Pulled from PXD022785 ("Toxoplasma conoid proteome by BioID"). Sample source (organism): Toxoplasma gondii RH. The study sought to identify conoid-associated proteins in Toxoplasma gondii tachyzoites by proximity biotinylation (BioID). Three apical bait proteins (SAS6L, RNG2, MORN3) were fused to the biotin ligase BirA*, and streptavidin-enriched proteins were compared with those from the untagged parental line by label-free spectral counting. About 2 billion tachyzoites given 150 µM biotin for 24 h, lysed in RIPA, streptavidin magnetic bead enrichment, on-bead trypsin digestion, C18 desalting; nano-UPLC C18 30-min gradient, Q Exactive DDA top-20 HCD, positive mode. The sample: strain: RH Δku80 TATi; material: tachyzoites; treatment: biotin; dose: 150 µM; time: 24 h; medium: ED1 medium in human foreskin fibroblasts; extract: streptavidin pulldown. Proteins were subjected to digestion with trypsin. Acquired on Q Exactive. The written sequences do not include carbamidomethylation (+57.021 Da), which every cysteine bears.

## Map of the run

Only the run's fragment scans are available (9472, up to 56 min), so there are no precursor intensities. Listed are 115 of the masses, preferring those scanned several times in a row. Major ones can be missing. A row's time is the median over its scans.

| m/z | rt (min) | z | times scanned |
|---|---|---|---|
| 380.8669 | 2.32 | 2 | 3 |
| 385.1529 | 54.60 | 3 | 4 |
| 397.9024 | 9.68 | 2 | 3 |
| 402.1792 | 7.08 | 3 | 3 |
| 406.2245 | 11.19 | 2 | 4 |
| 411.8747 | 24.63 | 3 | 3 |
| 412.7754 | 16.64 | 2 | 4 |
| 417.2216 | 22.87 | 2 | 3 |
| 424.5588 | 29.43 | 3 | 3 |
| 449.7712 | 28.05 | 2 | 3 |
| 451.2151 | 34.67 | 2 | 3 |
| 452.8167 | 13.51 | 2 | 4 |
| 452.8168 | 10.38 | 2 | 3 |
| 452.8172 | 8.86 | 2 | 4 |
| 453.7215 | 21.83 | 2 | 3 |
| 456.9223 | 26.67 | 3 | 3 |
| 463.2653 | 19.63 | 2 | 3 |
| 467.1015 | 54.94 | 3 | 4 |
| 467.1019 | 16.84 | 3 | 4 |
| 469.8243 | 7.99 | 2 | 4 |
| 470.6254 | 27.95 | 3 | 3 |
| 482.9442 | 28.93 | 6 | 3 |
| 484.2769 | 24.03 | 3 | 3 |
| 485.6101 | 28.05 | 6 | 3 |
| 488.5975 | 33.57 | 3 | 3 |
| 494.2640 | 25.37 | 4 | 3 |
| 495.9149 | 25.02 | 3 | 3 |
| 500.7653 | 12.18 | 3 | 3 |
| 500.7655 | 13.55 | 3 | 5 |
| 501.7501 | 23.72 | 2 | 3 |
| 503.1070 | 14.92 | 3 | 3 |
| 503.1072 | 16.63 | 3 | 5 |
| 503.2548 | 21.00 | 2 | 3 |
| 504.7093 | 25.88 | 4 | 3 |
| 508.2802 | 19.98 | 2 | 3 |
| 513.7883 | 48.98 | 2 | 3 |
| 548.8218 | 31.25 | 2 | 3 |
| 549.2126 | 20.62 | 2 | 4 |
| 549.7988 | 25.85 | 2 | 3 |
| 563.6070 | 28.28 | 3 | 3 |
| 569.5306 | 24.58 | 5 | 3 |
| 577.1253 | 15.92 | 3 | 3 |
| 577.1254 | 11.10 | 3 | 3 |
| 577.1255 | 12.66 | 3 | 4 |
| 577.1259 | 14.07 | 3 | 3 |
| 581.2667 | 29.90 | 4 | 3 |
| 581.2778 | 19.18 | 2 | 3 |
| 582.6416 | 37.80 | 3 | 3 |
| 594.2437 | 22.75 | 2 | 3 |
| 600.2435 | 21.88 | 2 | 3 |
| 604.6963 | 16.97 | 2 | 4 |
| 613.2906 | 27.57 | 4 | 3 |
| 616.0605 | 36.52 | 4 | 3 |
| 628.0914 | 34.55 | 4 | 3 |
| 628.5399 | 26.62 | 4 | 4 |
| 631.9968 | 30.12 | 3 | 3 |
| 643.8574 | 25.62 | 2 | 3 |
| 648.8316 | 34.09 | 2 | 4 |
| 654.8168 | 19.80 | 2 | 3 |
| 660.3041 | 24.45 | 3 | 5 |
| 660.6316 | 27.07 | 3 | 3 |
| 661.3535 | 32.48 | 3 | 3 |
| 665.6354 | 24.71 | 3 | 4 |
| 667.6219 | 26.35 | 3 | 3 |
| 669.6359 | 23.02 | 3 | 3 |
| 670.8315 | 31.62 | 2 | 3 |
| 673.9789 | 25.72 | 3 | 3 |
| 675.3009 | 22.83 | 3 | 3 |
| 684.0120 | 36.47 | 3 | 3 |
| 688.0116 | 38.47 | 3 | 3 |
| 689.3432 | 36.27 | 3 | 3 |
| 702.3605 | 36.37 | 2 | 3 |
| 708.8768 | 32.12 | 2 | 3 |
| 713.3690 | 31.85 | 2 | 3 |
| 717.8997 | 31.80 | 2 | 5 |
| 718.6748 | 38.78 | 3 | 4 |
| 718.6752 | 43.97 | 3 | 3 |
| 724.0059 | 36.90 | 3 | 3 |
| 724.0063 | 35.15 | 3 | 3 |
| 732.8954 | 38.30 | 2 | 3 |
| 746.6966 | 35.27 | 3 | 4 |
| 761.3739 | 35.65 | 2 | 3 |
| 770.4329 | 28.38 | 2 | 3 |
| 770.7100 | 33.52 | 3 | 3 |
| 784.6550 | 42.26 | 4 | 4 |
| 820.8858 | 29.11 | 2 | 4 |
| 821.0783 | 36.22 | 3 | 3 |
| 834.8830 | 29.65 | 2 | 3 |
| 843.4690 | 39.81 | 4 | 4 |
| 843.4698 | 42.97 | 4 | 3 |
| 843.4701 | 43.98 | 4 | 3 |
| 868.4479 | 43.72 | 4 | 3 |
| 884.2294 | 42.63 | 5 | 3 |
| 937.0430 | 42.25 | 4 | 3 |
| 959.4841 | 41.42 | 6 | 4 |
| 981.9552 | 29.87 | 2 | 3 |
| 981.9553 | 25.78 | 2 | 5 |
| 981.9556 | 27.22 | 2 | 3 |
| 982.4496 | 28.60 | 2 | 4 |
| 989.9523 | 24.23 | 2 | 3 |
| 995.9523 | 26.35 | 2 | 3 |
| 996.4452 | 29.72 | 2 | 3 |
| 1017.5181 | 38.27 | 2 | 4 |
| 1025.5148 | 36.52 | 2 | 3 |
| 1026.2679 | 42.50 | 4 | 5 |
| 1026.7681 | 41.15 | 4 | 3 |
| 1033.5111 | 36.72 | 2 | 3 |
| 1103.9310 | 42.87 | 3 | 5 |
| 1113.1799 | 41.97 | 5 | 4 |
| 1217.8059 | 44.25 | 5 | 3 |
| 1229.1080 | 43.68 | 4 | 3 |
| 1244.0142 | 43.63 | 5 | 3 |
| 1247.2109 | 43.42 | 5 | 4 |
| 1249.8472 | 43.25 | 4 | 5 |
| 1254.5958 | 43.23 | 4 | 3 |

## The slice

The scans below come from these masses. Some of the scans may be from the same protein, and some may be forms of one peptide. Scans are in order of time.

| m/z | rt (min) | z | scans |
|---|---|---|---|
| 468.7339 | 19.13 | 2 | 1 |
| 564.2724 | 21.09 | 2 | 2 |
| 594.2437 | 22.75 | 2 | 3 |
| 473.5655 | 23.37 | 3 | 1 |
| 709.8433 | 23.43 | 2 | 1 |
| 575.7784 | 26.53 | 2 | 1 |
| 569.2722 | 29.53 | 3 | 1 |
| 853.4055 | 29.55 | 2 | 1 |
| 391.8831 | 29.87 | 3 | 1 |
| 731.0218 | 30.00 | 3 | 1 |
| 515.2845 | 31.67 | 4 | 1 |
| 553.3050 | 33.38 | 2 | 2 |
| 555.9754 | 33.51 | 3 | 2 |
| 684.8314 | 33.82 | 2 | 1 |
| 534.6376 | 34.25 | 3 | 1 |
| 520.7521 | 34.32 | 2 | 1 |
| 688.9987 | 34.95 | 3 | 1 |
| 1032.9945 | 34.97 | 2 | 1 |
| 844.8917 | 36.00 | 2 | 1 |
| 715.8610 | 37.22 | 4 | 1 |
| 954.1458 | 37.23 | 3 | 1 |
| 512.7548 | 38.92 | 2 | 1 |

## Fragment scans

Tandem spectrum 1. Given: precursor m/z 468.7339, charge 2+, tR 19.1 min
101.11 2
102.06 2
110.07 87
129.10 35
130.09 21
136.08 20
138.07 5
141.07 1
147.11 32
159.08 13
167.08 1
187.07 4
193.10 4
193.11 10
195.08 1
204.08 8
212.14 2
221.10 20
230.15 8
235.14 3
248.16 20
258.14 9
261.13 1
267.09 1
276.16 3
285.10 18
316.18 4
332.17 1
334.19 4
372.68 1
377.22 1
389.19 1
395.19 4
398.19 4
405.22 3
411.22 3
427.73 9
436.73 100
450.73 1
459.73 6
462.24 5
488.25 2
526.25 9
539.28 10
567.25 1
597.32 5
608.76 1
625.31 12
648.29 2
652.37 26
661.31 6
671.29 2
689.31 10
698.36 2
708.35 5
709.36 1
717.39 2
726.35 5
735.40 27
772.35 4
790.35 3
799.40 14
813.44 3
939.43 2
Fragment annotation:
* 147.11 = y1 +K
* 248.16 = y2 +T
* 411.22 = y3 +Y
* 539.28 = y5 +AG
* 652.37 = y6 +L
* 799.40 = y7 +M(ox)
* 285.10 = b2 +HM(ox)
* 398.19 = b3 +L
* 526.25 = b5 +AG
* 689.31 = b6 +Y
* 790.35 = b7 +T
* 129.10 = y1-H2O
* 130.09 = y1-NH3
* 230.15 = y2-H2O
* 735.40 = y7-CH4SO
* 221.10 = b2-CH4SO
* 267.09 = b2-H2O
* 334.19 = b3-CH4SO
* 405.22 = b4-CH4SO
* 462.24 = b5-CH4SO
* 625.31 = b6-CH4SO
* 671.29 = b6-H2O
* 726.35 = b7-CH4SO
* 661.31 = a6
* 436.73 = precursor-CH4SO(2+)
* 459.73 = precursor-H2O(2+)
* 261.13 = internal M(ox)L
* 332.17 = internal M(ox)LA
* 389.19 = internal M(ox)LAG
* 101.11 = immonium K
* 110.07 = immonium H
* 136.08 = immonium Y
Top candidate: HM(ox)LAGYTK (prob. 0.99)
Protein: Acetyl-CoA carboxylase ACC1 (TGRH88_000360, A0A7J6KFZ0)

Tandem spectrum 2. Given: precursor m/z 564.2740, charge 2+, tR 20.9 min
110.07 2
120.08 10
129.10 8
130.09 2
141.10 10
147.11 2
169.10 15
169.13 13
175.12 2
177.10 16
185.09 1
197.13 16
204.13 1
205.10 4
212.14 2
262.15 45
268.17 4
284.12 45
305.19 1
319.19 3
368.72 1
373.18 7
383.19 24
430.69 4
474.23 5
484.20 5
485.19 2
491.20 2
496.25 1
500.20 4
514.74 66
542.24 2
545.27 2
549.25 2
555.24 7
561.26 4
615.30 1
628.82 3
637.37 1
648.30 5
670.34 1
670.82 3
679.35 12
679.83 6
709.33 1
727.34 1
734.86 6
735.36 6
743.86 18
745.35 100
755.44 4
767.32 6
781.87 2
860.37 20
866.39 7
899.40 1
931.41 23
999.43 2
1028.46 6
Fragment annotation:
* 175.12 = y1 +R
* 262.15 = y2 +S
* 474.23 = y4 +PD
* 561.26 = y5 +S
* 648.30 = y6 +S
* 745.35 = y7 +P
* 373.18 = y7(2+)
* 860.37 = y8 +D
* 430.69 = y8(2+)
* 931.41 = y9 +A
* 1028.46 = y10 +P
* 514.74 = y10(2+)
* 197.13 = b2 +VP
* 268.17 = b3 +A
* 383.19 = b4 +D
* 866.39 = b9
* 727.34 = y7-H2O
* 169.13 = a2
* 141.10 = internal PA-CO
* 169.10 = internal PA
* 185.09 = internal PS
* 284.12 = internal PAD
* 484.20 = internal PSSPD
* 555.24 = internal PADPSS
Top candidate: VPADPSSPDSR (prob. 0.90)
Protein: Acetyl-CoA carboxylase ACC1 (TGRH88_000360, A0A7J6KFZ0)

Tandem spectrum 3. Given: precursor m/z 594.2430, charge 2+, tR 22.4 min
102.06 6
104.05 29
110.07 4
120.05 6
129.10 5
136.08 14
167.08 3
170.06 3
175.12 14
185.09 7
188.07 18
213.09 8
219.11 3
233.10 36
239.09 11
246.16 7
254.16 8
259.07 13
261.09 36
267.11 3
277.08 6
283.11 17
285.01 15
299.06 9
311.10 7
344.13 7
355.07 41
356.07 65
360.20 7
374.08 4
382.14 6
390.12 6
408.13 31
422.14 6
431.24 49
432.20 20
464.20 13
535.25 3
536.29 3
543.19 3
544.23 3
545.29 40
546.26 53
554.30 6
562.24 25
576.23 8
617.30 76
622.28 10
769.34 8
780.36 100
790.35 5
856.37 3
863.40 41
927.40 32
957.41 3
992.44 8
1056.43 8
Fragment annotation:
* 175.12 = y1 +R
* 246.16 = y2 +A
* 360.20 = y3 +N
* 431.24 = y4 +A
* 546.26 = y5 +D
* 617.30 = y6 +A
* 780.36 = y7 +Y
* 927.40 = y8 +M(ox)
* 464.20 = y8(2+)
* 1056.43 = y9 +E
* 261.09 = b2 +ME
* 408.13 = b3 +M(ox)
* 863.40 = y8-CH4SO
* 992.44 = y9-CH4SO
* 344.13 = b3-CH4SO
* 390.12 = b3-H2O
* 233.10 = a2
* 562.24 = precursor-CH4SO(2+)
* 259.07 = internal EM(ox)-H2O
* 277.08 = internal EM(ox)
* 283.11 = internal M(ox)Y-CO
* 311.10 = internal M(ox)Y
* 382.14 = internal M(ox)YA
* 102.06 = immonium E
* 104.05 = immonium M
* 136.08 = immonium Y
Top candidate: MEM(ox)YADANAR (prob. 0.99)
Protein: Acetyl-CoA carboxylase ACC1 (TGRH88_000360, A0A7J6KFZ0)

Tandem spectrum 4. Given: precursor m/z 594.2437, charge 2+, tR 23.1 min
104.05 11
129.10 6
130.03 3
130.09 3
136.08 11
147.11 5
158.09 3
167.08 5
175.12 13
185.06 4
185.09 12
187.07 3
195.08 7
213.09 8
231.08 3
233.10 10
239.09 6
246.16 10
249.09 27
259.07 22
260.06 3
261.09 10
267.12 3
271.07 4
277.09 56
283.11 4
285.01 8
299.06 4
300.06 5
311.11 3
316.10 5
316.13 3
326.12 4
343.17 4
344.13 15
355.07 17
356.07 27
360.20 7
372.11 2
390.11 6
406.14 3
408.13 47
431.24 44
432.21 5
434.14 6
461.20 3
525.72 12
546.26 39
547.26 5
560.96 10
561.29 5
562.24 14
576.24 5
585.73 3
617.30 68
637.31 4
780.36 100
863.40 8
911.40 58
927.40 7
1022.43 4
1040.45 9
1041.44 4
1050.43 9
The same precursor as scan 3. A modification may sit on another residue here, which would move the fragments between the two sites. Recurring here: that scan's b3, y1, y2, y3, y4, y5, y6 and y7.
Fragment annotation:
* 175.12 = y1 +R
* 246.16 = y2 +A
* 360.20 = y3 +N
* 431.24 = y4 +A
* 546.26 = y5 +D
* 617.30 = y6 +A
* 780.36 = y7 +Y
* 911.40 = y8 +M
* 1040.45 = y9 +E
* 277.09 = b2 +M(ox)E
* 408.13 = b3 +M
* 158.09 = y1-NH3
* 343.17 = y3-NH3
* 1022.43 = y9-H2O
* 213.09 = b2-CH4SO
* 259.07 = b2-H2O
* 344.13 = b3-CH4SO
* 390.11 = b3-H2O
* 249.09 = a2
* 562.24 = precursor-CH4SO(2+)
* 585.73 = precursor-NH3(2+)
* 187.07 = internal AD
* 233.10 = internal EM-CO
* 261.09 = internal EM
* 104.05 = immonium M
* 136.08 = immonium Y
Top candidate: M(ox)EMYADANAR (prob. 0.99)
Protein: Acetyl-CoA carboxylase ACC1 (TGRH88_000360, A0A7J6KFZ0)

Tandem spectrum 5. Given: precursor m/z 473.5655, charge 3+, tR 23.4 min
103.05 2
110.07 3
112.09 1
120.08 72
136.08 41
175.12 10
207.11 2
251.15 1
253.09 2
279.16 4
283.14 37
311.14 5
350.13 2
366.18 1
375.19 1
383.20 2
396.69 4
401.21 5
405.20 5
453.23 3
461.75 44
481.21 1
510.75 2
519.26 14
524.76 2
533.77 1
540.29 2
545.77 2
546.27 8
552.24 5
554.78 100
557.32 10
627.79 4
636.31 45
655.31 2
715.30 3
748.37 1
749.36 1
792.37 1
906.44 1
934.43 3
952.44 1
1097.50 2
Fragment annotation:
* 175.12 = y1 +R
* 401.21 = y3 +PE
* 557.32 = y4 +R
* 279.16 = y4(2+)
* 405.20 = y6(2+) +HD
* 461.75 = y7(2+) +L
* 519.26 = y8(2+) +D
* 554.78 = y9(2+) +A
* 636.31 = y10(2+) +Y
* 311.14 = b2 +FY
* 383.20 = y3-H2O
* 540.29 = y4-NH3
* 655.31 = y5-NH3
* 792.37 = y6-NH3
* 396.69 = y6-NH3(2+)
* 453.23 = y7-NH3(2+)
* 510.75 = y8-NH3(2+)
* 545.77 = y9-H2O(2+)
* 546.27 = y9-NH3(2+)
* 627.79 = y10-NH3(2+)
* 283.14 = a2
* 251.15 = internal LH
* 253.09 = internal HD
* 350.13 = internal YAD
* 366.18 = internal DLH
* 481.21 = internal DLHD
* 110.07 = immonium H
* 112.09 = immonium R-NH3
* 120.08 = immonium F
* 136.08 = immonium Y
Top candidate: FYADLHDRPER (prob. 0.99)
Protein: Acetyl-CoA carboxylase ACC1 (TGRH88_000360, A0A7J6KFZ0)

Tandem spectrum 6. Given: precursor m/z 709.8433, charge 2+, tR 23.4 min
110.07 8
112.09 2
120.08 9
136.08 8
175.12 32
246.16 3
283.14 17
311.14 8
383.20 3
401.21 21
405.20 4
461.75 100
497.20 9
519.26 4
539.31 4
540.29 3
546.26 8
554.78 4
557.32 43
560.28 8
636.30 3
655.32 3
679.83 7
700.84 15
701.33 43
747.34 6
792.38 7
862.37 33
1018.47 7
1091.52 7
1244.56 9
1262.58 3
The same neutral mass as scan 5, in a different charge state and at about the same time. Recurring here: scan 5's y1, y3, y4, y6(2+), y7(2+), y8(2+), y9(2+) and y10(2+).
Fragment annotation:
* 175.12 = y1 +R
* 401.21 = y3 +PE
* 557.32 = y4 +R
* 405.20 = y6(2+) +HD
* 461.75 = y7(2+) +L
* 519.26 = y8(2+) +D
* 554.78 = y9(2+) +A
* 636.30 = y10(2+) +Y
* 311.14 = b2 +FY
* 497.20 = b4 +AD
* 747.34 = b6 +LH
* 862.37 = b7 +D
* 1018.47 = b8 +R
* 1244.56 = b10 +PE
* 383.20 = y3-H2O
* 539.31 = y4-H2O
* 540.29 = y4-NH3
* 655.32 = y5-NH3
* 792.38 = y6-NH3
* 1091.52 = y9-NH3
* 546.26 = y9-NH3(2+)
* 283.14 = a2
* 700.84 = precursor-H2O(2+)
* 701.33 = precursor-NH3(2+)
* 110.07 = immonium H
* 112.09 = immonium R-NH3
* 120.08 = immonium F
* 136.08 = immonium Y
Top candidate: FYADLHDRPER (prob. 0.99)
Protein: Acetyl-CoA carboxylase ACC1 (TGRH88_000360, A0A7J6KFZ0)

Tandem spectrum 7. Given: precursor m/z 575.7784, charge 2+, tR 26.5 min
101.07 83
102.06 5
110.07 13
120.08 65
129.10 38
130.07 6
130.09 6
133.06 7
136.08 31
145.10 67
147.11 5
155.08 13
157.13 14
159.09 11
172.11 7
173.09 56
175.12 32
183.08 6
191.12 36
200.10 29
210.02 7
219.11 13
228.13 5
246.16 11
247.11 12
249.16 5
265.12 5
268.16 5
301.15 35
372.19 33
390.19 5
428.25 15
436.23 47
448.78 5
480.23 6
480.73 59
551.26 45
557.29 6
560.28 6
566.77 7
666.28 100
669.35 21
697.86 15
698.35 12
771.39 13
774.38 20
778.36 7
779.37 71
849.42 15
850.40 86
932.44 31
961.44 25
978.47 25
Fragment annotation:
* 175.12 = y1 +R
* 436.23 = y3 +FN
* 551.26 = y4 +D
* 666.28 = y5 +N(deam)
* 779.37 = y6 +I
* 390.19 = y6(2+)
* 850.40 = y7 +A
* 978.47 = y8 +Q
* 173.09 = b2 +TA
* 301.15 = b3 +Q
* 372.19 = b4 +A
* 961.44 = y8-NH3
* 480.73 = y8-H2O(2+)
* 155.08 = b2-H2O
* 145.10 = a2
* 566.77 = precursor-H2O(2+)
* 172.11 = internal AQ-CO
* 200.10 = internal AQ
* 101.07 = immonium Q
* 120.08 = immonium F
Top candidate: TAQAIN(deam)DFNR (prob. 0.99)
Protein: Acetyl-CoA carboxylase ACC1 (TGRH88_000360, A0A7J6KFZ0)

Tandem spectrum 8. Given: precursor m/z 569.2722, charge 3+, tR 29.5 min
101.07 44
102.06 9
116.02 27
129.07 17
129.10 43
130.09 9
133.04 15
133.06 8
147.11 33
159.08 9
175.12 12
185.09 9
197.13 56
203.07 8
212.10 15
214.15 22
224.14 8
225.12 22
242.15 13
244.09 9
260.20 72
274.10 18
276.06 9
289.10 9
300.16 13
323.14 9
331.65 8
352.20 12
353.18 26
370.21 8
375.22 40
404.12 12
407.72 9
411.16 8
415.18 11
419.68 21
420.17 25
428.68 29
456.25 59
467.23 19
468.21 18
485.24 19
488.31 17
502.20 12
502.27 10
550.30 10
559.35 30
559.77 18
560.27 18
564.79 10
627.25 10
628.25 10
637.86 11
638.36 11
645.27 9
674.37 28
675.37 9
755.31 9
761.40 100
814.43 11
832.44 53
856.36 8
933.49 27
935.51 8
Fragment annotation:
* 147.11 = y1 +K
* 260.20 = y2 +L
* 375.22 = y3 +D
* 488.31 = y4 +I
* 559.35 = y5 +A
* 674.37 = y6 +D
* 761.40 = y7 +S
* 832.44 = y8 +A
* 933.49 = y9 +T
* 242.15 = b2 +QL
* 370.21 = b3 +Q
* 485.24 = b4 +D
* 645.27 = b5 +C
* 129.10 = y1-H2O
* 130.09 = y1-NH3
* 814.43 = y8-H2O
* 407.72 = y8-H2O(2+)
* 224.14 = b2-H2O
* 225.12 = b2-NH3
* 352.20 = b3-H2O
* 353.18 = b3-NH3
* 467.23 = b4-H2O
* 468.21 = b4-NH3
* 627.25 = b5-H2O
* 628.25 = b5-NH3
* 755.31 = b6-H2O
* 856.36 = b7-H2O
* 101.07 = a1
* 214.15 = a2
* 159.08 = internal AS
* 203.07 = internal SD
* 244.09 = internal QD
* 274.10 = internal ASD
* 276.06 = internal DC
* 289.10 = internal CQ
* 300.16 = internal DAI
* 404.12 = internal QDC
* 415.18 = internal DAID
* 133.04 = immonium C(cam)
Top candidate: QLQDCQTASDAIDLK (prob. 0.99)
Protein: Acetyl-CoA carboxylase ACC1 (TGRH88_000360, A0A7J6KFZ0)

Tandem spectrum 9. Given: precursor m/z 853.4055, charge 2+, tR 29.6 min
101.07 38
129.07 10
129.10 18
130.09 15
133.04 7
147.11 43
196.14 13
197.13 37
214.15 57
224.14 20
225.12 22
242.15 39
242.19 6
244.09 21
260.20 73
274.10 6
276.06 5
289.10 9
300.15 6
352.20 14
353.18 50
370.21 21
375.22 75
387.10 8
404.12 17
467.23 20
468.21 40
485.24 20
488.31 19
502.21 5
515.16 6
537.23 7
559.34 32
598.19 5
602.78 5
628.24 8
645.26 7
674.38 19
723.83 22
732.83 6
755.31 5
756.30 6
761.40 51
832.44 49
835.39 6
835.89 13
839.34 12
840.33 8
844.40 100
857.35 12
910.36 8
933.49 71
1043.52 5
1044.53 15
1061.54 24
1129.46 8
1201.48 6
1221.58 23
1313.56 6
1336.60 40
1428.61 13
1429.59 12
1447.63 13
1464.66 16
Same neutral mass as scan 8, at another charge and at about the same time. Recurring here: scan 8's y1, y2, y3, y4, y5, y7, y8 and y9.
Fragment annotation:
* 147.11 = y1 +K
* 260.20 = y2 +L
* 375.22 = y3 +D
* 488.31 = y4 +I
* 559.34 = y5 +A
* 761.40 = y7 +SD
* 832.44 = y8 +A
* 933.49 = y9 +T
* 1061.54 = y10 +Q
* 1221.58 = y11 +C
* 1336.60 = y12 +D
* 1464.66 = y13 +Q
* 732.83 = y13(2+)
* 242.15 = b2 +QL
* 370.21 = b3 +Q
* 485.24 = b4 +D
* 645.26 = b5 +C
* 129.10 = y1-H2O
* 130.09 = y1-NH3
* 242.19 = y2-H2O
* 1044.53 = y10-NH3
* 602.78 = y11-NH3(2+)
* 1447.63 = y13-NH3
* 723.83 = y13-H2O(2+)
* 224.14 = b2-H2O
* 225.12 = b2-NH3
* 352.20 = b3-H2O
* 353.18 = b3-NH3
* 467.23 = b4-H2O
* 468.21 = b4-NH3
* 628.24 = b5-NH3
* 755.31 = b6-H2O
* 756.30 = b6-NH3
* 857.35 = b7-NH3
* 1129.46 = b10-H2O
* 1201.48 = b11-NH3
* 1428.61 = b13-H2O
* 1429.59 = b13-NH3
* 101.07 = a1
* 214.15 = a2
* 844.40 = precursor-H2O(2+)
* 244.09 = internal QD
* 274.10 = internal ASD
* 276.06 = internal DC
* 289.10 = internal CQ
* 300.15 = internal DAI
* 404.12 = internal QDC
* 133.04 = immonium C(cam)
Top candidate: QLQDCQTASDAIDLK (prob. 0.99)
Protein: Acetyl-CoA carboxylase ACC1 (TGRH88_000360, A0A7J6KFZ0)

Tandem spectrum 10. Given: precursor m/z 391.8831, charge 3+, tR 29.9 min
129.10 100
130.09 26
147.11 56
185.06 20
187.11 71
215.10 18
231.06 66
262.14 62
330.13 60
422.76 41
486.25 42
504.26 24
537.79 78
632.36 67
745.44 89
Fragment annotation:
* 147.11 = y1 +K
* 262.14 = y2 +D
* 504.26 = y4 +EL
* 632.36 = y5 +K
* 745.44 = y6 +L
* 422.76 = y7(2+) +V
* 537.79 = y9(2+) +DD
* 215.10 = b2 +VD
* 330.13 = b3 +D
* 129.10 = y1-H2O
* 130.09 = y1-NH3
* 486.25 = y4-H2O
* 187.11 = a2
* 231.06 = internal DD
Top candidate: VDDVLKELDK (prob. 0.99)
Protein: Acetyl-CoA carboxylase ACC1 (TGRH88_000360, A0A7J6KFZ0)

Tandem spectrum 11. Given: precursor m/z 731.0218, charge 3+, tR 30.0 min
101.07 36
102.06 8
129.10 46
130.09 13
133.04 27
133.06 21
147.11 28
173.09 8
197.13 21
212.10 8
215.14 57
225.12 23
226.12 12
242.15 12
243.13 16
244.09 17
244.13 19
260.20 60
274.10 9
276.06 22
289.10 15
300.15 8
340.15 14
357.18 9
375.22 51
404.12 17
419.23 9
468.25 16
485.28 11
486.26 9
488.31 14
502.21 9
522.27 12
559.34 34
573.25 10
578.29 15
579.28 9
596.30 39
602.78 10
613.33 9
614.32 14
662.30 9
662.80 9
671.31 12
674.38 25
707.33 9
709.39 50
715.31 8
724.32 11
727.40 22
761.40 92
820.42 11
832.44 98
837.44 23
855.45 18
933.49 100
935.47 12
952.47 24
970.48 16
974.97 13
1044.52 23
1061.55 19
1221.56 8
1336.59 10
Compared with scan 9, the neutral mass is about 485.25 Da heavier. Recurring here: scan 9's y3, y4, y5, y7, y8, y9, y10 and y12. Moved by the same mass: that scan's b2 to 727.40 (b6 here), b3 to 855.45 (b7 here), b4 to 970.48 (b8 here).
Fragment annotation:
* 147.11 = y1 +K
* 260.20 = y2 +L
* 375.22 = y3 +D
* 488.31 = y4 +I
* 559.34 = y5 +A
* 761.40 = y7 +SD
* 832.44 = y8 +A
* 933.49 = y9 +T
* 1061.55 = y10 +Q
* 1336.59 = y12 +DC
* 974.97 = y17(2+)
* 243.13 = b2 +EL
* 486.26 = b4 +DK
* 614.32 = b5 +Q
* 727.40 = b6 +L
* 855.45 = b7 +Q
* 970.48 = b8 +D
* 129.10 = y1-H2O
* 130.09 = y1-NH3
* 1044.52 = y10-NH3
* 522.27 = y10-H2O(2+)
* 602.78 = y11-NH3(2+)
* 724.32 = y13-NH3(2+)
* 225.12 = b2-H2O
* 340.15 = b3-H2O
* 468.25 = b4-H2O
* 596.30 = b5-H2O
* 709.39 = b6-H2O
* 837.44 = b7-H2O
* 419.23 = b7-H2O(2+)
* 952.47 = b8-H2O
* 671.31 = b11-H2O(2+)
* 102.06 = a1
* 215.14 = a2
* 173.09 = internal TA
* 242.15 = internal QL
* 244.09 = internal QD
* 244.13 = internal DK
* 274.10 = internal ASD
* 276.06 = internal DC
* 289.10 = internal CQ
* 300.15 = internal DAI
* 357.18 = internal LQD
* 404.12 = internal QDC
* 101.07 = immonium Q
* 133.04 = immonium C(cam)
Top candidate: ELDKQLQDCQTASDAIDLK (prob. 0.99)
Protein: Acetyl-CoA carboxylase ACC1 (TGRH88_000360, A0A7J6KFZ0)

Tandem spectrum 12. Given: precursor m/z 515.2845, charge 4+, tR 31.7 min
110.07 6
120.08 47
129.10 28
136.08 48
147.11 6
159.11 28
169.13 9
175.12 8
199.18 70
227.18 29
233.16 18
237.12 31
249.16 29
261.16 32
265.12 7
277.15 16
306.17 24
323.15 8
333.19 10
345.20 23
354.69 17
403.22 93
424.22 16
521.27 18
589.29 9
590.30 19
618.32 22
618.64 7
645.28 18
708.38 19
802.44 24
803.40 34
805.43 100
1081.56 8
Fragment annotation:
* 175.12 = y1 +R
* 306.17 = y5(2+)
* 708.38 = y6 +P
* 354.69 = y6(2+)
* 805.43 = y7 +P
* 403.22 = y7(2+)
* 265.12 = b2 +TY
* 521.27 = b4 +KQ
* 424.22 = b7-NH3(2+)
* 237.12 = a2
* 233.16 = internal FI-CO
* 249.16 = internal IY-CO
* 261.16 = internal FI
* 277.15 = internal IY
* 110.07 = immonium H
* 120.08 = immonium F
* 136.08 = immonium Y
Top candidate: TYKQPVFIYIPPHGELR (prob. 0.99)
Protein: Acetyl-CoA carboxylase ACC1 (TGRH88_000360, A0A7J6KFZ0)

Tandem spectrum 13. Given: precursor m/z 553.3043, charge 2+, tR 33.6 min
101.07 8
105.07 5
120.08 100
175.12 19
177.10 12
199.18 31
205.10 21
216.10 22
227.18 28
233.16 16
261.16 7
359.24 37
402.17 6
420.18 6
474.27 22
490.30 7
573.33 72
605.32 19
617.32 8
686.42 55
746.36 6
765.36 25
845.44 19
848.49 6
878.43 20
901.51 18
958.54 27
Fragment annotation:
* 175.12 = y1 +R
* 359.24 = y3 +AL
* 474.27 = y4 +D
* 573.33 = y5 +V
* 686.42 = y6 +I
* 901.51 = y8 +SQ
* 958.54 = y9 +G
* 205.10 = b2 +FG
* 420.18 = b4 +SQ
* 402.17 = b4-H2O
* 177.10 = a2
* 216.10 = internal SQ
* 101.07 = immonium Q
* 120.08 = immonium F
Top candidate: FGSQIVDALR (prob. 0.99)
Protein: Acetyl-CoA carboxylase ACC1 (TGRH88_000360, A0A7J6KFZ0)

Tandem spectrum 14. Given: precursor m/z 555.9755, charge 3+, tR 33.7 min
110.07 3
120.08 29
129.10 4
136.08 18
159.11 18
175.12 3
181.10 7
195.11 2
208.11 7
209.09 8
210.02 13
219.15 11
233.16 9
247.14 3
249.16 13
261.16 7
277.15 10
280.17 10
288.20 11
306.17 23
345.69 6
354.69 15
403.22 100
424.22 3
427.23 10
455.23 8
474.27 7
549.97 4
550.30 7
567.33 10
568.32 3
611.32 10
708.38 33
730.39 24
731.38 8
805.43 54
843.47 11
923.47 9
Compared with scan 12, this peptide measures about 392.20 Da lighter. Recurring here: scan 12's y1, y5(2+), y6, y6(2+), y7 and y7(2+).
Fragment annotation:
* 175.12 = y1 +R
* 288.20 = y2 +L
* 474.27 = y4 +GE
* 611.32 = y5 +H
* 306.17 = y5(2+)
* 708.38 = y6 +P
* 354.69 = y6(2+)
* 805.43 = y7 +P
* 403.22 = y7(2+)
* 345.69 = y6-H2O(2+)
* 208.11 = b2-H2O
* 209.09 = b2-NH3
* 455.23 = b4-NH3
* 567.33 = b5-H2O
* 730.39 = b6-H2O
* 731.38 = b6-NH3
* 843.47 = b7-H2O
* 549.97 = precursor-H2O(3+)
* 550.30 = precursor-NH3(3+)
* 195.11 = internal PP
* 219.15 = internal VF-CO
* 233.16 = internal FI-CO
* 247.14 = internal VF
* 249.16 = internal IY-CO
* 261.16 = internal FI
* 277.15 = internal IY
* 424.22 = internal FIY
* 110.07 = immonium H
* 120.08 = immonium F
* 136.08 = immonium Y
Top candidate: QPVFIYIPPHGELR (prob. 0.90)
Protein: Acetyl-CoA carboxylase ACC1 (TGRH88_000360, A0A7J6KFZ0)

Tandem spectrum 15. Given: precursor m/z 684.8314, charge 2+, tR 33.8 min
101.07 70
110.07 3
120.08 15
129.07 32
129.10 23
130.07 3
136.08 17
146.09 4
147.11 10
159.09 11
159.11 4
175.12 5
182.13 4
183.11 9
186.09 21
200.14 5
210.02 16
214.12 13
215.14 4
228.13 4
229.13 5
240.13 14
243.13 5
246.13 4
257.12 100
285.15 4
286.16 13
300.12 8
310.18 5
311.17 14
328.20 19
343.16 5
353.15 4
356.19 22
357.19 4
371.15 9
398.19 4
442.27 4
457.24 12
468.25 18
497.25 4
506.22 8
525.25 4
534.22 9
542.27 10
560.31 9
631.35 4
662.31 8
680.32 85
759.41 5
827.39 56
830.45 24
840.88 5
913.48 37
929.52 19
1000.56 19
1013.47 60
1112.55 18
Fragment annotation:
* 147.11 = y1 +K
* 310.18 = y2 +Y
* 468.25 = y4 +SA
* 680.32 = y6 +PD
* 827.39 = y7 +F
* 1013.47 = y8 +W
* 1112.55 = y9 +V
* 129.07 = b2 +AG
* 257.12 = b3 +Q
* 356.19 = b4 +V
* 542.27 = b5 +W
* 129.10 = y1-H2O
* 662.31 = y6-H2O
* 525.25 = b5-NH3
* 101.07 = a2
* 229.13 = a3
* 328.20 = a4
* 186.09 = internal GQ
* 200.14 = internal QV-CO
* 228.13 = internal QV
* 285.15 = internal GQV
* 286.16 = internal VW
* 300.12 = internal PDS
* 371.15 = internal PDSA
* 534.22 = internal PDSAY
* 120.08 = immonium F
* 136.08 = immonium Y
* 159.09 = immonium W
Top candidate: AGQVWFPDSAYK (prob. 0.99)
Protein: Acetyl-CoA carboxylase ACC1 (TGRH88_000360, A0A7J6KFZ0)

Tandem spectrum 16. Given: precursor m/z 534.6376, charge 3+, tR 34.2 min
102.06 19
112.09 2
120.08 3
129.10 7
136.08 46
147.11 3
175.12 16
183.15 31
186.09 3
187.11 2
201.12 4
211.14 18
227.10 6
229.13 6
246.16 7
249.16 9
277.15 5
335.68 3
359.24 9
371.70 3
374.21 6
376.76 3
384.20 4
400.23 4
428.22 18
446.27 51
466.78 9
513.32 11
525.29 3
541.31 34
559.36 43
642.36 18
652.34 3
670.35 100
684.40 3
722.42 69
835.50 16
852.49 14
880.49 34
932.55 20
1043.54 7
Fragment annotation:
* 175.12 = y1 +R
* 246.16 = y2 +A
* 359.24 = y3 +I
* 446.27 = y4 +S
* 559.36 = y5 +L
* 722.42 = y6 +Y
* 835.50 = y7 +L
* 932.55 = y8 +P
* 466.78 = y8(2+)
* 428.22 = b4
* 541.31 = b5 +L
* 670.35 = b6 +E
* 335.68 = b6(2+)
* 384.20 = b7(2+) +P
* 880.49 = b8 +L
* 1043.54 = b9 +Y
* 229.13 = y2-NH3
* 652.34 = b6-H2O
* 400.23 = a4
* 513.32 = a5
* 642.36 = a6
* 852.49 = a8
* 183.15 = internal PL-CO
* 201.12 = internal LS
* 211.14 = internal PL
* 227.10 = internal EP
* 249.16 = internal LY-CO
* 277.15 = internal LY
* 374.21 = internal PLY
* 102.06 = immonium E
* 112.09 = immonium R-NH3
* 136.08 = immonium Y
Top candidate: REAALEPLYLSIAR (prob. 0.99)
Protein: Acetyl-CoA carboxylase ACC1 (TGRH88_000360, A0A7J6KFZ0)

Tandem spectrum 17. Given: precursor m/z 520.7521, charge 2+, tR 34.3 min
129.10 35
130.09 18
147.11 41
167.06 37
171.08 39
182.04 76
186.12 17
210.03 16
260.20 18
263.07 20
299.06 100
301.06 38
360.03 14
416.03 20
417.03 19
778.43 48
Fragment annotation:
* 147.11 = y1 +K
* 260.20 = y2 +L
* 778.43 = y6
* 263.07 = b2 +DM(ox)
* 129.10 = y1-H2O
* 130.09 = y1-NH3
Top candidate: DM(ox)FEEILK (prob. 0.90)
Protein: Acetyl-CoA carboxylase ACC1 (TGRH88_000360, A0A7J6KFZ0)

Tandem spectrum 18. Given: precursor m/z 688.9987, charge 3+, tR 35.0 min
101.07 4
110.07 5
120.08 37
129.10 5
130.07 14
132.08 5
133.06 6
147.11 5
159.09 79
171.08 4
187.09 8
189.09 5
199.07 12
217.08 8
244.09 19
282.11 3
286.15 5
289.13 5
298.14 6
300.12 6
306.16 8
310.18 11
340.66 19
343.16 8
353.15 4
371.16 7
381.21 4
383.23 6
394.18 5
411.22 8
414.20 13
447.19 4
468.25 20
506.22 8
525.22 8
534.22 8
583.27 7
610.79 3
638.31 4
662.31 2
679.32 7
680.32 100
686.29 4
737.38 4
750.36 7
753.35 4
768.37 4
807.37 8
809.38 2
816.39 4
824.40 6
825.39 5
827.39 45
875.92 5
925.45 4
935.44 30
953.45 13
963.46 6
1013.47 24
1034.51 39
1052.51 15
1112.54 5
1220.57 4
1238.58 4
Relative to scan 15, this peptide measures about 696.33 Da heavier. Recurring here: scan 15's y1, y2, y4, y6, y7, y8 and y9. Moved by the same mass: scan 15's b2 to 825.39 (b8 here), b3 to 953.45 (b9 here), b4 to 1052.51 (b10 here), b5 to 1238.58 (b11 here).
Fragment annotation:
* 147.11 = y1 +K
* 310.18 = y2 +Y
* 381.21 = y3 +A
* 468.25 = y4 +S
* 583.27 = y5 +D
* 680.32 = y6 +P
* 340.66 = y6(2+)
* 827.39 = y7 +F
* 414.20 = y7(2+)
* 1013.47 = y8 +W
* 1112.54 = y9 +V
* 753.35 = y13(2+)
* 217.08 = b2 +ES
* 768.37 = b7
* 825.39 = b8 +G
* 953.45 = b9 +Q
* 1052.51 = b10 +V
* 1238.58 = b11 +W
* 129.10 = y1-H2O
* 662.31 = y6-H2O
* 809.38 = y7-H2O
* 199.07 = b2-H2O
* 298.14 = b3-H2O
* 411.22 = b4-H2O
* 679.32 = b6-H2O
* 750.36 = b7-H2O
* 935.44 = b9-H2O
* 1034.51 = b10-H2O
* 610.79 = b11-H2O(2+)
* 189.09 = a2
* 925.45 = a9
* 282.11 = internal PDS-H2O
* 286.15 = internal VW
* 300.12 = internal PDS
* 371.16 = internal PDSA
* 394.18 = internal HAGQ
* 534.22 = internal PDSAY
* 101.07 = immonium Q
* 110.07 = immonium H
* 120.08 = immonium F
* 159.09 = immonium W
Top candidate: ESVIMHAGQVWFPDSAYK (prob. 0.99)
Protein: Acetyl-CoA carboxylase ACC1 (TGRH88_000360, A0A7J6KFZ0)

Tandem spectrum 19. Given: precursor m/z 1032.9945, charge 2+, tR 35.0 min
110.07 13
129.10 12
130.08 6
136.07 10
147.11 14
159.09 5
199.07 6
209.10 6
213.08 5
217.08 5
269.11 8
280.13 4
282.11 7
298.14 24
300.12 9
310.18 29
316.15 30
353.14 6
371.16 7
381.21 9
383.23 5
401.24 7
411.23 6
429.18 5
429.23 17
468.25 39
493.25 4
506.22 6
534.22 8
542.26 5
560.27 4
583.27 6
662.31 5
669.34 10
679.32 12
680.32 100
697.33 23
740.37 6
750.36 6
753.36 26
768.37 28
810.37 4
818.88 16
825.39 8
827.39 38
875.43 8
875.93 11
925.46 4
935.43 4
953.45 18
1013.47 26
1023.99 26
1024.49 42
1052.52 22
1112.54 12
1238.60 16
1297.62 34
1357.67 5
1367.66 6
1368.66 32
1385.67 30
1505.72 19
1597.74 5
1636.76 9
The same neutral mass as scan 18, in a different charge state and at about the same time. The peaks in common include that scan's y3, y4, y5, y6, y7, y8, y9 and y13(2+).
Fragment annotation:
* 310.18 = y2 +YK
* 381.21 = y3 +A
* 468.25 = y4 +S
* 583.27 = y5 +D
* 680.32 = y6 +P
* 827.39 = y7 +F
* 1013.47 = y8 +W
* 1112.54 = y9 +V
* 1297.62 = y11 +GQ
* 1368.66 = y12 +A
* 1505.72 = y13 +H
* 753.36 = y13(2+)
* 1636.76 = y14 +M
* 818.88 = y14(2+)
* 875.43 = y15(2+) +I
* 316.15 = b3 +ESV
* 429.23 = b4 +I
* 560.27 = b5 +M
* 697.33 = b6 +H
* 768.37 = b7 +A
* 825.39 = b8 +G
* 953.45 = b9 +Q
* 1052.52 = b10 +V
* 1238.60 = b11 +W
* 1385.67 = b12 +F
* 1597.74 = b14 +PD
* 662.31 = y6-H2O
* 298.14 = b3-H2O
* 411.23 = b4-H2O
* 542.26 = b5-H2O
* 679.32 = b6-H2O
* 750.36 = b7-H2O
* 935.43 = b9-H2O
* 1367.66 = b12-H2O
* 401.24 = a4
* 669.34 = a6
* 740.37 = a7
* 1357.67 = a12
* 1023.99 = precursor-H2O(2+)
* 1024.49 = precursor-NH3(2+)
* 269.11 = internal MH
* 282.11 = internal PDS-H2O
* 300.12 = internal PDS
* 371.16 = internal PDSA
* 534.22 = internal PDSAY
* 875.93 = y15(2+) 13C
Top candidate: ESVIMHAGQVWFPDSAYK (prob. 0.99)
Protein: Acetyl-CoA carboxylase ACC1 (TGRH88_000360, A0A7J6KFZ0)

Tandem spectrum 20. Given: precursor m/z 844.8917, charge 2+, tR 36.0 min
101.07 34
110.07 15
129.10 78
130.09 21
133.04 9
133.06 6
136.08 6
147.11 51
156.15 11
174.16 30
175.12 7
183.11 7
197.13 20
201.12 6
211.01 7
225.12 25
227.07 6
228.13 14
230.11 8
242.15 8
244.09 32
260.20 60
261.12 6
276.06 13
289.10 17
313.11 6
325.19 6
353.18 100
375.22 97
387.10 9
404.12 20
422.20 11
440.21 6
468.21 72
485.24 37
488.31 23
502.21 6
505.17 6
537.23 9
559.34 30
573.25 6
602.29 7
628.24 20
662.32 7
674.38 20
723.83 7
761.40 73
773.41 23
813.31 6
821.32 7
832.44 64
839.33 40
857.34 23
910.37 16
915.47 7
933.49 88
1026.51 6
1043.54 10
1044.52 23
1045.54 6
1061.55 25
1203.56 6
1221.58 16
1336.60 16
Relative to scan 8, the neutral mass is about 17.03 Da lighter. The peaks in common include that scan's y1, y2, y3, y4, y5, y7, y8 and y9. Shifted by that mass: that scan's b2 to 225.12, b3 to 353.18, b4 to 468.21, b5 to 628.24.
Fragment annotation:
* 147.11 = y1 +K
* 260.20 = y2 +L
* 375.22 = y3 +D
* 488.31 = y4 +I
* 559.34 = y5 +A
* 761.40 = y7 +SD
* 832.44 = y8 +A
* 933.49 = y9 +T
* 1061.55 = y10 +Q
* 1221.58 = y11 +C
* 1336.60 = y12 +D
* 225.12 = b2 +(pyro)-QL
* 353.18 = b3 +Q
* 468.21 = b4 +D
* 628.24 = b5 +C
* 857.34 = b7 +QT
* 129.10 = y1-H2O
* 130.09 = y1-NH3
* 915.47 = y9-H2O
* 1043.54 = y10-H2O
* 1044.52 = y10-NH3
* 1203.56 = y11-H2O
* 602.29 = y11-H2O(2+)
* 723.83 = y13-H2O(2+)
* 839.33 = b7-H2O
* 910.37 = b8-H2O
* 197.13 = a2
* 325.19 = a3
* 440.21 = a4
* 230.11 = internal QT
* 242.15 = internal LQ
* 244.09 = internal QD
* 276.06 = internal DC
* 289.10 = internal CQ
* 404.12 = internal QDC
* 505.17 = internal DCQT
* 101.07 = immonium Q
* 133.04 = immonium C(cam)
Top candidate: (pyro)-QLQDCQTASDAIDLK (prob. 0.99)
Protein: Acetyl-CoA carboxylase ACC1 (TGRH88_000360, A0A7J6KFZ0)

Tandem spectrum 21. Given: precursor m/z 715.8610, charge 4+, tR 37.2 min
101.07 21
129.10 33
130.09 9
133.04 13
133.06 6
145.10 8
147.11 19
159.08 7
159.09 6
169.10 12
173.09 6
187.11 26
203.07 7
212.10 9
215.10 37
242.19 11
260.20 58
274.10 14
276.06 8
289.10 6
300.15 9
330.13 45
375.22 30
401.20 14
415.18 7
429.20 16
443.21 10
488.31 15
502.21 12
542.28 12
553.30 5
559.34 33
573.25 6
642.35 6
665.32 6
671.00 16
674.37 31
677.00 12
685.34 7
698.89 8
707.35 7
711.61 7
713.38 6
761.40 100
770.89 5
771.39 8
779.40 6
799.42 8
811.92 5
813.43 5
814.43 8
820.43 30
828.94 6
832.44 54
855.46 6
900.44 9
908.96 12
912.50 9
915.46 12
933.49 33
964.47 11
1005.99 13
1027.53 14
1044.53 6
Relative to scan 11, this peptide measures about 669.37 Da heavier. The peaks in common include that scan's y1, y2, y3, y4, y5, y7, y8 and y9. Shifted by that mass: that scan's b2 to 912.50 (b8 here).
Fragment annotation:
* 147.11 = y1 +K
* 260.20 = y2 +L
* 375.22 = y3 +D
* 488.31 = y4 +I
* 559.34 = y5 +A
* 674.37 = y6 +D
* 761.40 = y7 +S
* 832.44 = y8 +A
* 933.49 = y9 +T
* 215.10 = b2 +VD
* 330.13 = b3 +D
* 429.20 = b4 +V
* 542.28 = b5 +L
* 799.42 = b7 +KE
* 912.50 = b8 +L
* 1027.53 = b9 +D
* 642.35 = b11(2+) +KQ
* 698.89 = b12(2+) +L
* 820.43 = b14(2+) +QD
* 900.44 = b15(2+) +C
* 964.47 = b16(2+) +Q
* 677.00 = b17(3+) +T
* 129.10 = y1-H2O
* 130.09 = y1-NH3
* 242.19 = y2-H2O
* 814.43 = y8-H2O
* 1044.53 = y10-NH3
* 811.92 = b14-NH3(2+)
* 1005.99 = b17-H2O(2+)
* 187.11 = a2
* 401.20 = a4
* 711.61 = precursor-NH3(4+)
* 145.10 = internal TA-CO
* 159.08 = internal AS
* 173.09 = internal TA
* 203.07 = internal SD
* 274.10 = internal ASD
* 276.06 = internal DC
* 289.10 = internal CQ
* 300.15 = internal DAI
* 415.18 = internal DAID
* 443.21 = internal DDVL
* 101.07 = immonium Q
* 133.04 = immonium C(cam)
Top candidate: VDDVLKELDKQLQDCQTASDAIDLK (prob. 0.99)
Protein: Acetyl-CoA carboxylase ACC1 (TGRH88_000360, A0A7J6KFZ0)

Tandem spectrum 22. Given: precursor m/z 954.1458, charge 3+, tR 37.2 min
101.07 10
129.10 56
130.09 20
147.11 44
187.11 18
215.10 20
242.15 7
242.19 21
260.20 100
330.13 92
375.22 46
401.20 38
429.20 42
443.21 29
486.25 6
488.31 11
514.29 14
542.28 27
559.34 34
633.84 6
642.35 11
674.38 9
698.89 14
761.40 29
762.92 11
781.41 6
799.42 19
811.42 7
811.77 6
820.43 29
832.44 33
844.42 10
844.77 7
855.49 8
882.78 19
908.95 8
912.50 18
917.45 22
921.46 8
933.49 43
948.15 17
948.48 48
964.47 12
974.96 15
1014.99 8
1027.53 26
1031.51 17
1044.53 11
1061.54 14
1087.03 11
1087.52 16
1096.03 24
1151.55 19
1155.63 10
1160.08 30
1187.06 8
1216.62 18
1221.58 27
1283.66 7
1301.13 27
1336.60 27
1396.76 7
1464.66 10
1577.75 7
Same neutral mass as scan 21, at another charge and at about the same time. Recurring here: that scan's y1, y2, y3, y4, y5, y7, y8 and y9.
Fragment annotation:
* 147.11 = y1 +K
* 260.20 = y2 +L
* 375.22 = y3 +D
* 488.31 = y4 +I
* 559.34 = y5 +A
* 761.40 = y7 +SD
* 832.44 = y8 +A
* 933.49 = y9 +T
* 1061.54 = y10 +Q
* 1221.58 = y11 +C
* 1336.60 = y12 +D
* 1464.66 = y13 +Q
* 1577.75 = y14 +L
* 917.45 = y16(2+) +KQ
* 974.96 = y17(2+) +D
* 1031.51 = y18(2+) +L
* 1096.03 = y19(2+) +E
* 1160.08 = y20(2+) +K
* 1216.62 = y21(2+) +L
* 882.78 = y23(3+) +DV
* 215.10 = b2 +VD
* 330.13 = b3 +D
* 429.20 = b4 +V
* 542.28 = b5 +L
* 799.42 = b7 +KE
* 912.50 = b8 +L
* 1027.53 = b9 +D
* 1155.63 = b10 +K
* 642.35 = b11(2+) +Q
* 1396.76 = b12 +L
* 698.89 = b12(2+)
* 762.92 = b13(2+) +Q
* 820.43 = b14(2+) +D
* 964.47 = b16(2+) +CQ
* 1014.99 = b17(2+) +T
* 1151.55 = b20(2+) +ASD
* 1187.06 = b21(2+) +A
* 1301.13 = b23(2+) +ID
* 129.10 = y1-H2O
* 130.09 = y1-NH3
* 242.19 = y2-H2O
* 1087.03 = y19-H2O(2+)
* 1087.52 = y19-NH3(2+)
* 781.41 = b7-H2O
* 811.42 = b14-H2O(2+)
* 187.11 = a2
* 401.20 = a4
* 514.29 = a5
* 948.48 = precursor-NH3(3+)
* 242.15 = internal QL
* 443.21 = internal DDVL
* 486.25 = internal KELD
* 101.07 = immonium Q
Top candidate: VDDVLKELDKQLQDCQTASDAIDLK (prob. 0.99)
Protein: Acetyl-CoA carboxylase ACC1 (TGRH88_000360, A0A7J6KFZ0)

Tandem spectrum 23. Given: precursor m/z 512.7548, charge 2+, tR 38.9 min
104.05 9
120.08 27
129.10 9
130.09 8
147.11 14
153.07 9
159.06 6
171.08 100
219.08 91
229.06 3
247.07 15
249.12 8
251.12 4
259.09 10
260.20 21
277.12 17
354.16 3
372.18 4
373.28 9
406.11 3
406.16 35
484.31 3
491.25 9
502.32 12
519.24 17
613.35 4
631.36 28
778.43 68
Against scan 17, this peptide measures about 15.99 Da lighter. Recurring here: scan 17's y1, y2 and y6. Shifted by that mass: scan 17's b2 to 247.07.
Fragment annotation:
* 147.11 = y1 +K
* 260.20 = y2 +L
* 373.28 = y3 +I
* 502.32 = y4 +E
* 631.36 = y5 +E
* 778.43 = y6 +F
* 247.07 = b2 +DM
* 129.10 = y1-H2O
* 130.09 = y1-NH3
* 484.31 = y4-H2O
* 613.35 = y5-H2O
* 229.06 = b2-H2O
* 219.08 = a2
* 249.12 = internal FE-CO
* 259.09 = internal EE
* 277.12 = internal FE
* 354.16 = internal EEI-H2O
* 372.18 = internal EEI
* 406.16 = internal FEE
* 519.24 = internal FEEI
* 104.05 = immonium M
* 120.08 = immonium F
Top candidate: DMFEEILK (prob. 0.99)
Protein: Acetyl-CoA carboxylase ACC1 (TGRH88_000360, A0A7J6KFZ0)

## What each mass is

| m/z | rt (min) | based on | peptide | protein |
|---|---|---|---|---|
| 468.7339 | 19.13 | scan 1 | HM(ox)LAGYTK | Acetyl-CoA carboxylase ACC1 (A0A7J6KFZ0) |
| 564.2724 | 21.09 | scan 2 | VPADPSSPDSR | Acetyl-CoA carboxylase ACC1 (A0A7J6KFZ0) |
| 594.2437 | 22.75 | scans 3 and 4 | M(ox)EMYADANAR | Acetyl-CoA carboxylase ACC1 (A0A7J6KFZ0) |
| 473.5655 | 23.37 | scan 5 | FYADLHDRPER | Acetyl-CoA carboxylase ACC1 (A0A7J6KFZ0) |
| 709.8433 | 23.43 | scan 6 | FYADLHDRPER | Acetyl-CoA carboxylase ACC1 (A0A7J6KFZ0) |
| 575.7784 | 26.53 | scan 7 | TAQAIN(deam)DFNR | Acetyl-CoA carboxylase ACC1 (A0A7J6KFZ0) |
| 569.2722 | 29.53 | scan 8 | QLQDCQTASDAIDLK | Acetyl-CoA carboxylase ACC1 (A0A7J6KFZ0) |
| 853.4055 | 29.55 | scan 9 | QLQDCQTASDAIDLK | Acetyl-CoA carboxylase ACC1 (A0A7J6KFZ0) |
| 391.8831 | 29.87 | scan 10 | VDDVLKELDK | Acetyl-CoA carboxylase ACC1 (A0A7J6KFZ0) |
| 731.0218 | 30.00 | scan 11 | ELDKQLQDCQTASDAIDLK | Acetyl-CoA carboxylase ACC1 (A0A7J6KFZ0) |
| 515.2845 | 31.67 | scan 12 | TYKQPVFIYIPPHGELR | Acetyl-CoA carboxylase ACC1 (A0A7J6KFZ0) |
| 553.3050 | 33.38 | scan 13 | FGSQIVDALR | Acetyl-CoA carboxylase ACC1 (A0A7J6KFZ0) |
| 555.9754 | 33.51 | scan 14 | QPVFIYIPPHGELR | Acetyl-CoA carboxylase ACC1 (A0A7J6KFZ0) |
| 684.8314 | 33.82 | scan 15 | AGQVWFPDSAYK | Acetyl-CoA carboxylase ACC1 (A0A7J6KFZ0) |
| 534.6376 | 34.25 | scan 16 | REAALEPLYLSIAR | Acetyl-CoA carboxylase ACC1 (A0A7J6KFZ0) |
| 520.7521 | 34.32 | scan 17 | DM(ox)FEEILK | Acetyl-CoA carboxylase ACC1 (A0A7J6KFZ0) |
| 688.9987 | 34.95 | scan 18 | ESVIMHAGQVWFPDSAYK | Acetyl-CoA carboxylase ACC1 (A0A7J6KFZ0) |
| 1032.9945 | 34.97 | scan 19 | ESVIMHAGQVWFPDSAYK | Acetyl-CoA carboxylase ACC1 (A0A7J6KFZ0) |
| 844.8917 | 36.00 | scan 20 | (pyro)-QLQDCQTASDAIDLK | Acetyl-CoA carboxylase ACC1 (A0A7J6KFZ0) |
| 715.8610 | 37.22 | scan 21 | VDDVLKELDKQLQDCQTASDAIDLK | Acetyl-CoA carboxylase ACC1 (A0A7J6KFZ0) |
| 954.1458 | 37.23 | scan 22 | VDDVLKELDKQLQDCQTASDAIDLK | Acetyl-CoA carboxylase ACC1 (A0A7J6KFZ0) |
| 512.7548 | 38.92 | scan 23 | DMFEEILK | Acetyl-CoA carboxylase ACC1 (A0A7J6KFZ0) |

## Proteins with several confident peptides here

- Scans 1, 2, 3, 4, 5, 6, 7, 8, 9, 10, 11, 12, 13, 14, 15, 16, 17, 18, 19, 20, 21, 22 and 23: 16 peptides of Acetyl-CoA carboxylase ACC1 (TGRH88_000360, A0A7J6KFZ0). These scans cover residues 2220-2227, 2279-2317, 2338-2372, 2388-2397, 2423-2447 and 2453-2477 of its 2600 residues.